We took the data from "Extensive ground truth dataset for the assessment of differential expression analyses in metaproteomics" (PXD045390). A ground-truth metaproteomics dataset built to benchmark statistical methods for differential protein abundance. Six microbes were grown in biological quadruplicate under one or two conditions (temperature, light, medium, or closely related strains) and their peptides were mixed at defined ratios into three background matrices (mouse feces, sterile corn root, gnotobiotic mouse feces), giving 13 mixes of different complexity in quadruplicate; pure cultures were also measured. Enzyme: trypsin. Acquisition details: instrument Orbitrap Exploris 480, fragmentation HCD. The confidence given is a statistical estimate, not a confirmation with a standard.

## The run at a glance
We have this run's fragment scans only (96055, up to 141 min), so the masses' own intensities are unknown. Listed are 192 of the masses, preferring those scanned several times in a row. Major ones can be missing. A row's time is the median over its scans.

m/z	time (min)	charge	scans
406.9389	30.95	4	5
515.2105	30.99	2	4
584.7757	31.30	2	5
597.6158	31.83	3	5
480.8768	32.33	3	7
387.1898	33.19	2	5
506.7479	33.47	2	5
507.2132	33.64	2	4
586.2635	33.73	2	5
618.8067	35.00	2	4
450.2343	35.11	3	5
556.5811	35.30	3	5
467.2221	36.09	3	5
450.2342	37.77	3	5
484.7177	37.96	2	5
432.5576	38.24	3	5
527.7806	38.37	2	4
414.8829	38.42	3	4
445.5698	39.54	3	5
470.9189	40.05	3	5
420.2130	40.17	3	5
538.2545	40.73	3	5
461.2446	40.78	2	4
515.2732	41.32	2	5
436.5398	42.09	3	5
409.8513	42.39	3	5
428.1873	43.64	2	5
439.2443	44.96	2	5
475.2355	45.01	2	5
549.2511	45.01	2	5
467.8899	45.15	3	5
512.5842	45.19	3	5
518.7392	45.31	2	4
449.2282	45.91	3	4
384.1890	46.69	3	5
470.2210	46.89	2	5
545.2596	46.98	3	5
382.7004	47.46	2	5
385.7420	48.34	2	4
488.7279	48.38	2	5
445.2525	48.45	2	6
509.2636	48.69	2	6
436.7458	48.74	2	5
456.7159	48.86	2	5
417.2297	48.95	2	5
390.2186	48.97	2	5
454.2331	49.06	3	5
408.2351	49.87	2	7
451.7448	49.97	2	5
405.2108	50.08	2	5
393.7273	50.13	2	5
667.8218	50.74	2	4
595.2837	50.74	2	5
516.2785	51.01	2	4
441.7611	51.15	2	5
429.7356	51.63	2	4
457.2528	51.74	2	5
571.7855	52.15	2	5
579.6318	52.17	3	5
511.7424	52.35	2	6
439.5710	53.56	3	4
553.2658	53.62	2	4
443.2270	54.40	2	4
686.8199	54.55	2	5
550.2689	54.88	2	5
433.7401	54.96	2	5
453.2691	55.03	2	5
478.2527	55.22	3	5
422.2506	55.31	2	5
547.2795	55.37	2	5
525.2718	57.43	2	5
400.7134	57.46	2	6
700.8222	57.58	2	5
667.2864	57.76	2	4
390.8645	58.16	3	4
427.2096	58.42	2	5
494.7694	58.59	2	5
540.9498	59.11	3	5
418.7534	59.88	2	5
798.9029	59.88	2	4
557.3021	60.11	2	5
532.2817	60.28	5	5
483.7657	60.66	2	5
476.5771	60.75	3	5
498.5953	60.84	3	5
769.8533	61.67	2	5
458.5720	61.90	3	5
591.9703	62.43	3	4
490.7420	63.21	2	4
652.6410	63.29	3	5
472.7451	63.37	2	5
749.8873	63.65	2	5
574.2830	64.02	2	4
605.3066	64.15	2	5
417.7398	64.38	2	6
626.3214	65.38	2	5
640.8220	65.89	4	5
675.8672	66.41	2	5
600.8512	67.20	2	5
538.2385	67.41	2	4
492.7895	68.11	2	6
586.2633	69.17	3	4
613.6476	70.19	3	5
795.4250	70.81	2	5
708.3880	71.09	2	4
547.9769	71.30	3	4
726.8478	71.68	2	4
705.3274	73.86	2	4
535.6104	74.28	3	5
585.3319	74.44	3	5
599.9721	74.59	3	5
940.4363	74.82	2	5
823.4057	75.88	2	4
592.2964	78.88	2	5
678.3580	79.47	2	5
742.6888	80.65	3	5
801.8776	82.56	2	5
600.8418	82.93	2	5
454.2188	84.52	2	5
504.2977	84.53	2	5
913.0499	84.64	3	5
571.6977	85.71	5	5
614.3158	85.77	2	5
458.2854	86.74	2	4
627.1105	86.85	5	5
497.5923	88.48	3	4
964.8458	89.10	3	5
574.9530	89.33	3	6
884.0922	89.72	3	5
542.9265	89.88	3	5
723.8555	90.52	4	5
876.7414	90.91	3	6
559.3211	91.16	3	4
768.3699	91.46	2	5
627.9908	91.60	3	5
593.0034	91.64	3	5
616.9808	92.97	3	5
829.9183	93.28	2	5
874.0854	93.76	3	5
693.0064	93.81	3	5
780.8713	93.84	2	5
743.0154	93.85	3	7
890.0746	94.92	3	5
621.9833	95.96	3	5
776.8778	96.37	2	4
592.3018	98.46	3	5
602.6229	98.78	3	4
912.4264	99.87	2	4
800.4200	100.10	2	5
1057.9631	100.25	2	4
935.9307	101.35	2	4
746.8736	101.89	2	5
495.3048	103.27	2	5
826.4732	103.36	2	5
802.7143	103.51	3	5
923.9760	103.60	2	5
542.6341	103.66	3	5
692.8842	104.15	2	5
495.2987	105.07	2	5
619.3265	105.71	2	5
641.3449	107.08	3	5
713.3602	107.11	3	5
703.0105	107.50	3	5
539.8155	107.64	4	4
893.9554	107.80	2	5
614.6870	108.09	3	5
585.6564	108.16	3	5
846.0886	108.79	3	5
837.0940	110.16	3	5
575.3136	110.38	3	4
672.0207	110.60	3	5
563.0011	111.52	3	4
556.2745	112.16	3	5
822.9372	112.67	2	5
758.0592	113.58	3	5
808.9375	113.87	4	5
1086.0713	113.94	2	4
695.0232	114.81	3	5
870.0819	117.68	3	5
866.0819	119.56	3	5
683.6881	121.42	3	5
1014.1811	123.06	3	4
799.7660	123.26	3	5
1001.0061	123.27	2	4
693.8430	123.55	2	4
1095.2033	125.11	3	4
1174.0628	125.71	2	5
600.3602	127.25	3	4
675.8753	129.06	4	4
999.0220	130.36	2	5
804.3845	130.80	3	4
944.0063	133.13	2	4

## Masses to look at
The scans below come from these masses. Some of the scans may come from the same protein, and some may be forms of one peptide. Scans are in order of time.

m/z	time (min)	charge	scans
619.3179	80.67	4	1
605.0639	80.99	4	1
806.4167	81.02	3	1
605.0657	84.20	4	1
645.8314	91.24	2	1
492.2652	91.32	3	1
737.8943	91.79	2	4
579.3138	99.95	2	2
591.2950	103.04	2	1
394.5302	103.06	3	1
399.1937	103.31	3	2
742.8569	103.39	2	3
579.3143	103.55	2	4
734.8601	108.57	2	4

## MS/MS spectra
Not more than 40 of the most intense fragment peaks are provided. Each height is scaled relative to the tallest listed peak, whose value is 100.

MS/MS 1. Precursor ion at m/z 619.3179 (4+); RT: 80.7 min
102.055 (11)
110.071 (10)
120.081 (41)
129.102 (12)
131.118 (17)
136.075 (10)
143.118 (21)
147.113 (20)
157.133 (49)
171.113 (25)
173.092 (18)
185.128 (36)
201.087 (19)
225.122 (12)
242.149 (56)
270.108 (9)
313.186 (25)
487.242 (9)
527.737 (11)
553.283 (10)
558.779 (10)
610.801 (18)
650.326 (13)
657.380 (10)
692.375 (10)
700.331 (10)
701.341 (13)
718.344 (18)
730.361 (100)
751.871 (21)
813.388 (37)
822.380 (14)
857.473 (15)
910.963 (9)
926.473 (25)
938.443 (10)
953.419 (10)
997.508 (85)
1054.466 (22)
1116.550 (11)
Ion assignments: y1 +K at 147.113, y12++ at 730.361, y12+++ at 487.242, y15++ +TFI at 910.963, b2 +IA at 185.128, y1-H2O at 129.102, a2 at 157.133, internal PGD at 270.108, immonium E at 102.055, immonium H at 110.071, immonium F at 120.081
Putative peptide: IAPGDTVTFIPTDK[Carbamidomethyl]SHNVETFK
Est. probability: 0.20
Alternatives: IAPGDTVTFIPTDKSH[Carbamidomethyl]NVETFK, 0.20
From: Putative pseudoazurin (azu, Q52825, Rhizobium leguminosarum), if the peptide is right

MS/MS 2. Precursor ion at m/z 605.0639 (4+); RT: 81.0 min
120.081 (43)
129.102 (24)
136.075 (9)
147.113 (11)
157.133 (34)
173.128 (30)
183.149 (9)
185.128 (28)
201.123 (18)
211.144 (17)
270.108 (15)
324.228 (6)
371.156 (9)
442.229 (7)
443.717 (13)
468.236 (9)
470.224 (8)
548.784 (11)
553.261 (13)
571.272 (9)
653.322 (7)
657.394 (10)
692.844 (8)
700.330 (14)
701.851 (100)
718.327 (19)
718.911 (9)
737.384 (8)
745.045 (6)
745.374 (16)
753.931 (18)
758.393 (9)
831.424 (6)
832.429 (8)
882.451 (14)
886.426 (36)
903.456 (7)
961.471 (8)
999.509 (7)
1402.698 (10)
Ion assignments: y1 +K at 147.113, y6 at 737.384, y8 +SH at 961.471, y11++ +TDK at 653.322, y12 +P at 1402.698, y12++ at 701.851, y12+++ at 468.236, y13++ +I at 758.393, y15++ +TF at 882.451, y20+++ at 745.045, b2 +IA at 185.128, y1-H2O at 129.102, y12-H2O++ at 692.844, a2 at 157.133, internal TV-CO at 173.128, internal IP-CO at 183.149, internal TV at 201.123, internal IP at 211.144, internal PGD at 270.108, internal PGDT at 371.156, internal PTDK at 442.229, internal PGDTV at 470.224, internal PGDTVT at 571.272, immonium F at 120.081, y20+++ iso1 at 745.374
Putative peptide: IAPGDTVTFIPTDKSHNVETFK
Est. probability: 0.90
Alternatives: none
From: Putative pseudoazurin (azu, Q52825, Rhizobium leguminosarum)

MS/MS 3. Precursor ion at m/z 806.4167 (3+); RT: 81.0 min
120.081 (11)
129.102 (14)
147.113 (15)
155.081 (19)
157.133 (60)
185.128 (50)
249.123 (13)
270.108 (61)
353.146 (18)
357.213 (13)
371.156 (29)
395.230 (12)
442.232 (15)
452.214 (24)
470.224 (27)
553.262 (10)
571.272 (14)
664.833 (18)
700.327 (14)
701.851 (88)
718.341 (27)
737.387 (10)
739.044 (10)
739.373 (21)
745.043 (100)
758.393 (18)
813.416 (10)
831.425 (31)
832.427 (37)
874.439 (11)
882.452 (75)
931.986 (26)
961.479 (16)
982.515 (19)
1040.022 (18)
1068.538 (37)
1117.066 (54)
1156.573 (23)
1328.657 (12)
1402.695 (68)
Same neutral mass as scan 2, in a different charge state and at about the same time. Recurring here: that scan's y1, y6, y8, y12, y12++, y13++, y15++ and y20+++.
Ion assignments: y1 +K at 147.113, y3 +TF at 395.230, y6 +NVE at 737.387, y7 +H at 874.439, y8 +S at 961.479, y12 at 1402.695, y12++ at 701.851, y13++ +I at 758.393, y15++ +TF at 882.452, y16++ +V at 931.986, y17++ +T at 982.515, y18++ +D at 1040.022, y19++ +G at 1068.538, y20++ +P at 1117.066, y20+++ at 745.043, b2 +IA at 185.128, b13 at 1328.657, y1-H2O at 129.102, b16-NH3++ at 832.427, a2 at 157.133, internal PG at 155.081, internal TF at 249.123, internal PGD at 270.108, internal PGDT at 371.156, internal PTDK at 442.232, internal PGDTV at 470.224, internal PGDTVT at 571.272, immonium F at 120.081
Putative peptide: IAPGDTVTFIPTDKSHNVETFK
Est. probability: 0.99
Alternatives: none
From: Putative pseudoazurin (azu, Q52825, Rhizobium leguminosarum)

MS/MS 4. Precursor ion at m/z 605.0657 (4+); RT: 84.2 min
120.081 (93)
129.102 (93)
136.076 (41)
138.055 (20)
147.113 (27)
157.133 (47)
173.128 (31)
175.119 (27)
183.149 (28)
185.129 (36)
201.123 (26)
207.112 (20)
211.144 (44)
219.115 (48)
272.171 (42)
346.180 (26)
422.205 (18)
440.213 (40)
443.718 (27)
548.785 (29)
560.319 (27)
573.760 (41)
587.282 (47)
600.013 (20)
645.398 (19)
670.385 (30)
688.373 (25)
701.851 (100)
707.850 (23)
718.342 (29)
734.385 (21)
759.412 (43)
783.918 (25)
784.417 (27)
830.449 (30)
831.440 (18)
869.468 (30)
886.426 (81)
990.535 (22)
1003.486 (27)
The same neutral mass as scan 3, in a different charge state, but 3 min later. Recurring here: that scan's b2, y1 and y12++.
Ion assignments: y1 +K at 147.113, y12++ at 701.851, b2 +IA at 185.129, y1-H2O at 129.102, b19-NH3++ at 1003.486, a2 at 157.133, immonium F at 120.081
Putative peptide: IAPGDTVTFIPTDKSHNVETFK
Est. probability: 0.60
Alternatives: none
From: Putative pseudoazurin (azu, Q52825, Rhizobium leguminosarum), if the peptide is right
Apparently also in the isolation window: VKPDASSIALAAQTLGNR, 3+, precursor 604.67. Ions: y1 at 175.119, y3 at 346.180, y5 at 560.319, y6 at 688.373, y7 at 759.412, y8 at 830.449, b9 at 869.468

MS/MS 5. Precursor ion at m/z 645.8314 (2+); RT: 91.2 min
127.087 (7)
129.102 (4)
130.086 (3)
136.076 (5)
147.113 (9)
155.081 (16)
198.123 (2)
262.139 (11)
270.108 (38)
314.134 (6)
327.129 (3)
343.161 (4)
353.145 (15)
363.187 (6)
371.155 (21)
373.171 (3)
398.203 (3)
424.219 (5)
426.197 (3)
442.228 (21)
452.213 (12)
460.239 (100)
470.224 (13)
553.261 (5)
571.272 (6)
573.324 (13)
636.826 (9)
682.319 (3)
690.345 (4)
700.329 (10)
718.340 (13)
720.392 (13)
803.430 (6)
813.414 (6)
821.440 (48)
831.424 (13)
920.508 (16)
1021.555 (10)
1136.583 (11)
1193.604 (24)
Ion assignments: y1 +K at 147.113, y2 +D at 262.139, y3 +T at 363.187, y4 +P at 460.239, y5 +I at 573.324, y6 +F at 720.392, y7 +T at 821.440, y8 +V at 920.508, y9 +T at 1021.555, y10 +D at 1136.583, y11 +G at 1193.604, b2 +PG at 155.081, b3 +D at 270.108, b4 +T at 371.155, b5 +V at 470.224, b6 +T at 571.272, b7 +F at 718.340, b8 +I at 831.424, y1-H2O at 129.102, y1-NH3 at 130.086, y4-H2O at 442.228, y7-H2O at 803.430, b4-H2O at 353.145, b5-H2O at 452.213, b6-H2O at 553.261, b7-H2O at 700.329, b8-H2O at 813.414, a2 at 127.087, a4 at 343.161, a7 at 690.345, precursor-H2O++ at 636.826, internal PTD at 314.134, internal GDTV at 373.171
Putative peptide: PGDTVTFIPTDK
Est. probability: 0.99
Alternatives: none
From: Putative pseudoazurin (azu, Q52825, Rhizobium leguminosarum)

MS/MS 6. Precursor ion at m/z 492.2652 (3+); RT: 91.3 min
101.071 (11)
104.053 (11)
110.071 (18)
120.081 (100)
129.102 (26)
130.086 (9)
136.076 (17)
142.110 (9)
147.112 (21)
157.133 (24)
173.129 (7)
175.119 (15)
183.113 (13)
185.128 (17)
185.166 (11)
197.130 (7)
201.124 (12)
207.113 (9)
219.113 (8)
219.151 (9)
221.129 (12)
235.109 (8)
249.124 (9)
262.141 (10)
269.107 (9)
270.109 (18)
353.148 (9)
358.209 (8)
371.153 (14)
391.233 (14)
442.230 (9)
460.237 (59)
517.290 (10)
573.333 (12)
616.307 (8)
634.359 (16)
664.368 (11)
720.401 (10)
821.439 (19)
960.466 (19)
Compared with scan 5, the neutral mass is about 184.13 Da heavier. Shared peaks include that scan's y1, y2, y4, y5, y6 and y7.
Ion assignments: y1 +K at 147.112, y2 +D at 262.141, y4 +PT at 460.237, y5 +I at 573.333, y6 +F at 720.401, y7 +T at 821.439, b2 +IA at 185.128, y1-H2O at 129.102, y1-NH3 at 130.086, y4-H2O at 442.230, a2 at 157.133, internal TV-CO at 173.129, internal TV-H2O at 183.113, internal TV at 201.124, internal TF-CO at 221.129, internal TF at 249.124, internal PGD at 270.109, internal FIP at 358.209, internal PGDT at 371.153, immonium F at 120.081
Putative peptide: IAPGDTVTFIPTDK
Est. probability: 0.99
Alternatives: none
From: Putative pseudoazurin (azu, Q52825, Rhizobium leguminosarum)

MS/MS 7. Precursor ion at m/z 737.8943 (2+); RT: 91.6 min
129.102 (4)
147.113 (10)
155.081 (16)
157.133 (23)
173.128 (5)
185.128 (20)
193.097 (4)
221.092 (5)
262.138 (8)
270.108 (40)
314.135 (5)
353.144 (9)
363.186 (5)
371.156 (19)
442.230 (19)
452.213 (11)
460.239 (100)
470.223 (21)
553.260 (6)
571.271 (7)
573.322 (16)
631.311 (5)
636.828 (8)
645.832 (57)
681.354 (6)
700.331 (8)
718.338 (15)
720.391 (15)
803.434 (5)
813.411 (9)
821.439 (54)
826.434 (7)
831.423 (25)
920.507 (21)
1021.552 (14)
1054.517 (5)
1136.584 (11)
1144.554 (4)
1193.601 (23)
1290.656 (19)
The same neutral mass as scan 6, in a different charge state and at about the same time. Shared peaks include scan 6's b2, y1, y2, y4, y5, y6 and y7.
Ion assignments: y1 +K at 147.113, y2 +D at 262.138, y3 +T at 363.186, y4 +P at 460.239, y5 +I at 573.322, y6 +F at 720.391, y7 +T at 821.439, y8 +V at 920.507, y9 +T at 1021.552, y10 +D at 1136.584, y11 +G at 1193.601, y12 +P at 1290.656, y12++ at 645.832, y13++ +A at 681.354, b2 +IA at 185.128, y1-H2O at 129.102, y4-H2O at 442.230, y7-H2O at 803.434, y12-H2O++ at 636.828, a2 at 157.133, internal PG at 155.081, internal PGD at 270.108, internal PTD at 314.135, internal PGDT at 371.156, internal PGDTV at 470.223, internal PGDTVT at 571.271
Putative peptide: IAPGDTVTFIPTDK
Est. probability: 0.99
Alternatives: none
From: Putative pseudoazurin (azu, Q52825, Rhizobium leguminosarum)

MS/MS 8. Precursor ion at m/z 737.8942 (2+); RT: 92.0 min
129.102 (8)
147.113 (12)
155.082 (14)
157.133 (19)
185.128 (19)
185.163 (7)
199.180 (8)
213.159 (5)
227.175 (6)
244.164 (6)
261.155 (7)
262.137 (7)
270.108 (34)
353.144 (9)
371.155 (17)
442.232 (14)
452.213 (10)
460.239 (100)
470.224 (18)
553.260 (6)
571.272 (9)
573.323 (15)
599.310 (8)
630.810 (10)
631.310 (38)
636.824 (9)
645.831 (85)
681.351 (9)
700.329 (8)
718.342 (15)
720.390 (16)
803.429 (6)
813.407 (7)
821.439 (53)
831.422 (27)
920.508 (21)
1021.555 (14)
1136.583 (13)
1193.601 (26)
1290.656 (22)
Same neutral mass as scan 6, at another charge. Recurring here: that scan's b2, y1, y2, y4, y5, y6 and y7.
Ion assignments: y1 +K at 147.113, y2 +D at 262.137, y4 +PT at 460.239, y5 +I at 573.323, y6 +F at 720.390, y7 +T at 821.439, y8 +V at 920.508, y9 +T at 1021.555, y10 +D at 1136.583, y11 +G at 1193.601, y12 +P at 1290.656, y12++ at 645.831, y13++ +A at 681.351, b2 +IA at 185.128, y1-H2O at 129.102, y4-H2O at 442.232, y7-H2O at 803.429, y12-H2O++ at 636.824, a2 at 157.133, internal PG at 155.082, internal PGD at 270.108, internal PGDT at 371.155, internal PGDTV at 470.224, internal PGDTVT at 571.272
Putative peptide: IAPGDTVTFIPTDK
Est. probability: 0.99
Alternatives: none
From: Putative pseudoazurin (azu, Q52825, Rhizobium leguminosarum)

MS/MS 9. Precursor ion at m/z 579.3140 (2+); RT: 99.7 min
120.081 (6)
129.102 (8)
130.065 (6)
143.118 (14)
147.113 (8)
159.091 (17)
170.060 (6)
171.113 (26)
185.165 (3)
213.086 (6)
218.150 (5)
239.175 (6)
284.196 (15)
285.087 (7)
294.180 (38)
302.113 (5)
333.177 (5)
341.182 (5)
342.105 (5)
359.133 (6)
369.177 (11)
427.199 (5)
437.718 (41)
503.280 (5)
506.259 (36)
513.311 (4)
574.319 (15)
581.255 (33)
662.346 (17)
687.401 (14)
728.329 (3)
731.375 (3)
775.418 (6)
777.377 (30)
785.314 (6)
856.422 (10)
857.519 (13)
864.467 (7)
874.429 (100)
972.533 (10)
Ion assignments: y1 +K at 147.113, y2 +F at 294.180, y4 +PD at 506.259, y6 +GV at 662.346, y7 +D at 777.377, y8 +P at 874.429, y8++ at 437.718, b2 +GL at 171.113, b3 +I at 284.196, y1-H2O at 129.102, y8-H2O at 856.422, a2 at 143.118, internal PD at 213.086, internal PDGV at 369.177, internal PDGVPD at 581.255, immonium F at 120.081
Putative peptide: GLIPDGVPDFK
Est. probability: 0.99
Alternatives: none
From: Putative pseudoazurin (azu, Q52825, Rhizobium leguminosarum)
Apparently also in the isolation window: WDGLIAGLDAK, 2+, precursor 579.81. Ions: y2 at 218.150, b2 at 302.113, y3 at 333.177, b3 at 359.133, y5 at 503.280, y6 at 574.319, y7 at 687.401, y10 at 972.533

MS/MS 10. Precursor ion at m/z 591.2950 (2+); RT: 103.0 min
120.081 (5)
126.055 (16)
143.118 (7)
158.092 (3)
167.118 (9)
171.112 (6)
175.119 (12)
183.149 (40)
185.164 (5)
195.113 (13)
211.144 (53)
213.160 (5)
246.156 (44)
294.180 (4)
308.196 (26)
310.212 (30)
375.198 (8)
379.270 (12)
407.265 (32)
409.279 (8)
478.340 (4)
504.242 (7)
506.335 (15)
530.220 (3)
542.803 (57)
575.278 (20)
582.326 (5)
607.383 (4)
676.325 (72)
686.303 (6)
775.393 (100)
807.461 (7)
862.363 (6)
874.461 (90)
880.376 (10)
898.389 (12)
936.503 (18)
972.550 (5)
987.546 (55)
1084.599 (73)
Ion assignments: no ion series assigned
Putative peptide: no confident match

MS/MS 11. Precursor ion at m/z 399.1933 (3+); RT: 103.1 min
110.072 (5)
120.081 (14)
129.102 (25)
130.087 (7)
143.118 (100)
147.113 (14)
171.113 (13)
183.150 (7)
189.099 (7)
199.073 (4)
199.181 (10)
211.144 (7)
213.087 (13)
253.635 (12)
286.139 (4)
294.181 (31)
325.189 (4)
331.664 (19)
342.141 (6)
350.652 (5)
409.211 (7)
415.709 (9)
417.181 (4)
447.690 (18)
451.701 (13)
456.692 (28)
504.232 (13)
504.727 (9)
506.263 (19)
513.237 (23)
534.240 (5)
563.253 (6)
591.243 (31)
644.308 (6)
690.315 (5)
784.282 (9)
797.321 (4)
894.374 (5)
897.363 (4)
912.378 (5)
Relative to scan 9, the neutral mass is about 37.94 Da heavier. The peaks in common include that scan's b2, y1, y2 and y4. Shifted by that mass, divided by the ion's charge: scan 9's y8 to 912.378, y8++ to 456.692.
Ion assignments: y1 +K at 147.113, y2 +F at 294.181, y3 +D at 409.211, y4 +P at 506.263, y4++ at 253.635, y8 at 912.378, y8++ at 456.692, y9++ +I at 513.237, b2 +GL at 171.113, b6 at 591.243, b7 +V at 690.315, y1-H2O at 129.102, y1-NH3 at 130.087, y7-H2O at 797.321, y8-H2O at 894.374, y8-H2O++ at 447.690, y9-H2O++ at 504.232, y9-NH3++ at 504.727, a2 at 143.118, a6 at 563.253, internal IP-CO at 183.150, internal IP at 211.144, internal PD at 213.087, immonium F at 120.081
Putative peptide: GLIPDGVPDFK plus a calcium ion in place of two protons (+37.947 Da), site not determined
Est. probability: 0.90
Alternatives: none
From: Putative pseudoazurin (azu, Q52825, Rhizobium leguminosarum)

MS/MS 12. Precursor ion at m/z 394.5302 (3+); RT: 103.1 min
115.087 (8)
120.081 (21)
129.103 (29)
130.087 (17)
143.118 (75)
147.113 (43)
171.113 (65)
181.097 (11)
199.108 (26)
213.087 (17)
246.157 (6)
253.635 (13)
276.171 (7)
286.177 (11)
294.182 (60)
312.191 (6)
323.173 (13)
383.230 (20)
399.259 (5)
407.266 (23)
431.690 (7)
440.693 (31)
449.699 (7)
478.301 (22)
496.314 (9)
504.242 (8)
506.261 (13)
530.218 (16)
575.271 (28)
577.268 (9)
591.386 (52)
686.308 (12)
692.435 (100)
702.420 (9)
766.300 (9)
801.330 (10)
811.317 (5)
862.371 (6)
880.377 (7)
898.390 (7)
Compared with scan 9, this peptide measures about 23.96 Da heavier. Shared peaks include scan 9's b2, y1, y2 and y4. Shifted by that mass, divided by the ion's charge: scan 9's y7 to 801.330, y8 to 898.390, y8++ to 449.699.
Ion assignments: y1 +K at 147.113, y2 +F at 294.182, y4 +PD at 506.261, y4++ at 253.635, y7 +D[Cation:Al]GV at 801.330, y8 +P at 898.390, y8++ at 449.699, b2 +GL at 171.113, y1-H2O at 129.103, y1-NH3 at 130.087, y2-H2O at 276.171, y8-H2O at 880.377, y8-H2O++ at 440.693, a2 at 143.118, internal PD at 213.087, immonium F at 120.081
Putative peptide: GLIPDGVPDFK with an aluminium ion in place of three protons (+23.958 Da); the site is not settled
Est. probability: 0.90
Alternatives: none
From: Putative pseudoazurin (azu, Q52825, Rhizobium leguminosarum)

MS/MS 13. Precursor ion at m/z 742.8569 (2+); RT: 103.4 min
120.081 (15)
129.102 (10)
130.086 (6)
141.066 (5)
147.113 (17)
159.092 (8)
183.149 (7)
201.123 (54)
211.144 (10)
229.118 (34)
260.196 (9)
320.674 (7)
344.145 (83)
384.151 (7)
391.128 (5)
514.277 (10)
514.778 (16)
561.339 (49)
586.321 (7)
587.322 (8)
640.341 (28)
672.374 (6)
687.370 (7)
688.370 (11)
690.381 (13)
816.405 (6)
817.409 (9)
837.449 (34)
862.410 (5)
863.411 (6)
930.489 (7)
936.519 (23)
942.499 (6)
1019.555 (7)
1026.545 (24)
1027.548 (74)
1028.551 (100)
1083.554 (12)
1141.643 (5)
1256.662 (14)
Ion assignments: y1 +K at 147.113, y2 +L at 260.196, y5 +PGF at 561.339, y6 +E at 690.381, y7 +F at 837.449, y8 +V at 936.519, y9 +M[Oxidation] at 1083.554, y1-H2O at 129.102, y1-NH3 at 130.086, y6-H2O at 672.374, y9-CH4SO at 1019.555, b2-H2O at 141.066, b5-H2O at 384.151, internal DGAM[Oxidation] at 391.128, immonium F at 120.081
Putative peptide: GTDGAM[Oxidation]VFEPGFLK
Est. probability: 0.99
Alternatives: none
From: Putative pseudoazurin (azu, Q52825, Rhizobium leguminosarum)
Apparently also in the isolation window: DIDLPLETGPGEVK, 2+, precursor 741.89. Ions: b2 at 229.118, b3 at 344.145, y6 at 586.321, y7 at 687.370, y8 at 816.405, y10 at 1026.545

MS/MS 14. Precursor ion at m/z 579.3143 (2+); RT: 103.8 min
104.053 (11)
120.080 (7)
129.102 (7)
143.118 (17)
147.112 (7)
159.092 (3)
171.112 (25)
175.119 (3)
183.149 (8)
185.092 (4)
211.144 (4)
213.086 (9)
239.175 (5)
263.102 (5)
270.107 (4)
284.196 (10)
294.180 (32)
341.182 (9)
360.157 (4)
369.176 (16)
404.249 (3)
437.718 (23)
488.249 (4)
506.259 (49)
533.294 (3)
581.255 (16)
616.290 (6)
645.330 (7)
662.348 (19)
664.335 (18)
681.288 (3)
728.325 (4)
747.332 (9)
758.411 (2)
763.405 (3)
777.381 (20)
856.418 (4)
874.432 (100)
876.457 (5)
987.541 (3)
Same precursor as scan 9, but 4 min later. Recurring here: scan 9's b3, y1, y2, y4, y6, y7, y8 and y8++.
Ion assignments: y1 +K at 147.112, y2 +F at 294.180, y4 +PD at 506.259, y6 +GV at 662.348, y7 +D at 777.381, y8 +P at 874.432, y8++ at 437.718, b2 +GL at 171.112, b3 +I at 284.196, y1-H2O at 129.102, y4-H2O at 488.249, y8-H2O at 856.418, a2 at 143.118, internal IP-CO at 183.149, internal PD-CO at 185.092, internal IP at 211.144, internal PD at 213.086, internal DF at 263.102, internal PDG at 270.107, internal PDF at 360.157, internal PDGV at 369.176, internal PDGVPD at 581.255, immonium F at 120.080
Putative peptide: GLIPDGVPDFK
Est. probability: 0.99
Alternatives: none
From: Putative pseudoazurin (azu, Q52825, Rhizobium leguminosarum)
Apparently also in the isolation window: DKDSVAMLPIMEGSLK, 3+, precursor 578.63. Ions: y4 at 404.249, y5 at 533.294, b6 at 616.290, y6 at 664.335, b7 at 747.332

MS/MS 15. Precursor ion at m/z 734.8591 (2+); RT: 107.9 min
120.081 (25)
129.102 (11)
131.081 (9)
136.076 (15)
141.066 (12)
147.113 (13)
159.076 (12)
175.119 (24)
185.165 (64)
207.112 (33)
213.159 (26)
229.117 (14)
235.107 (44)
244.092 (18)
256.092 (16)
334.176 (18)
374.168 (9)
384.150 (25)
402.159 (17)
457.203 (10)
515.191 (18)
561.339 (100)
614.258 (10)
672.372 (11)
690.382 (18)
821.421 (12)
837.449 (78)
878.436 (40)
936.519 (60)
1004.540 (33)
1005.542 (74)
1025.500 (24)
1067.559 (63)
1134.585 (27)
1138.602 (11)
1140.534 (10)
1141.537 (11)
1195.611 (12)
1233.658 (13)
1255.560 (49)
Compared with scan 13, the neutral mass is about 16.00 Da lighter. Shared peaks include scan 13's y1, y5, y6, y7 and y8. Shifted by that mass: scan 13's y9 to 1067.559.
Ion assignments: y1 +K at 147.113, y5 at 561.339, y6 +E at 690.382, y7 +F at 837.449, y8 +V at 936.519, y9 +M at 1067.559, y10 +A at 1138.602, y11 +G at 1195.611, b2 +GT at 159.076, b5 +DGA at 402.159, y1-H2O at 129.102, y6-H2O at 672.372, b2-H2O at 141.066, b3-H2O at 256.092, b5-H2O at 384.150, b6-H2O at 515.191, b7-H2O at 614.258, a2 at 131.081, a5 at 374.168, internal DGA at 244.092, immonium F at 120.081
Putative peptide: GTDGAMVFEPGFLK
Est. probability: 0.99
Alternatives: none
From: Putative pseudoazurin (azu, Q52825, Rhizobium leguminosarum)

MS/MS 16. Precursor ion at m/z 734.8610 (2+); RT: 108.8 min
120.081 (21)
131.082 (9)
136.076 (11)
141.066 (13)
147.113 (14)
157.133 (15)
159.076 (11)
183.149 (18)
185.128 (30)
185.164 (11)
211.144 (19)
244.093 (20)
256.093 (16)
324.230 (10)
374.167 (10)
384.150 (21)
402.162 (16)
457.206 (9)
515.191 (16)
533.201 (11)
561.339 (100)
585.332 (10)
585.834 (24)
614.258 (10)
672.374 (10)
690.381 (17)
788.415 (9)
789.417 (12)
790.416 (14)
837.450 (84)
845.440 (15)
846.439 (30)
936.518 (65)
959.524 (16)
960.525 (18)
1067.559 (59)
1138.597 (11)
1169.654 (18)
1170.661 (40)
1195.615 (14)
Same precursor as scan 15. Shared peaks include scan 15's y1, y5, y6, y7, y8, y9, y10 and y11.
Ion assignments: y1 +K at 147.113, y5 at 561.339, y6 +E at 690.381, y7 +F at 837.450, y8 +V at 936.518, y9 +M at 1067.559, y10 +A at 1138.597, y11 +G at 1195.615, b2 +GT at 159.076, b5 +DGA at 402.162, b6 +M at 533.201, y6-H2O at 672.374, b2-H2O at 141.066, b3-H2O at 256.093, b5-H2O at 384.150, b6-H2O at 515.191, b7-H2O at 614.258, a2 at 131.082, a5 at 374.167, internal DGA at 244.093, immonium F at 120.081
Putative peptide: GTDGAMVFEPGFLK
Est. probability: 0.99
Alternatives: none
From: Putative pseudoazurin (azu, Q52825, Rhizobium leguminosarum)

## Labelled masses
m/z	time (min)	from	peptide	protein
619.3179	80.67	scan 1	IAPGDTVTFIPTDK[Carbamidomethyl]SHNVETFK (only a guess)	azu, if the peptide is right
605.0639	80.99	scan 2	IAPGDTVTFIPTDKSHNVETFK	azu
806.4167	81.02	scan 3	IAPGDTVTFIPTDKSHNVETFK	azu
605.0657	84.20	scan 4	IAPGDTVTFIPTDKSHNVETFK (uncertain)	azu, if the peptide is right
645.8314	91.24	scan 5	PGDTVTFIPTDK	azu
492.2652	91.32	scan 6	IAPGDTVTFIPTDK	azu
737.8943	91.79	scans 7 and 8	IAPGDTVTFIPTDK	azu
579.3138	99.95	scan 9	GLIPDGVPDFK	azu
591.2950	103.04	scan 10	unassigned	-
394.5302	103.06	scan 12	GLIPDGVPDFK + an aluminium ion in place of three protons (+23.958 Da) (site open)	azu
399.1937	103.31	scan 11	GLIPDGVPDFK plus a calcium ion in place of two protons (+37.947 Da), site not determined	azu
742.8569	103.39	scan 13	GTDGAM[Oxidation]VFEPGFLK	azu
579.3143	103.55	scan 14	GLIPDGVPDFK	azu
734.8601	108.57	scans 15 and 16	GTDGAMVFEPGFLK	azu

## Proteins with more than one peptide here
- Scans 2, 3, 5, 6, 7, 8, 9, 11, 12, 13, 14, 15 and 16: 5 peptides of Putative pseudoazurin (azu, Q52825, Rhizobium leguminosarum). These scans cover residues 34-80 of its 152 residues. Scans 1 and 4 may belong here too.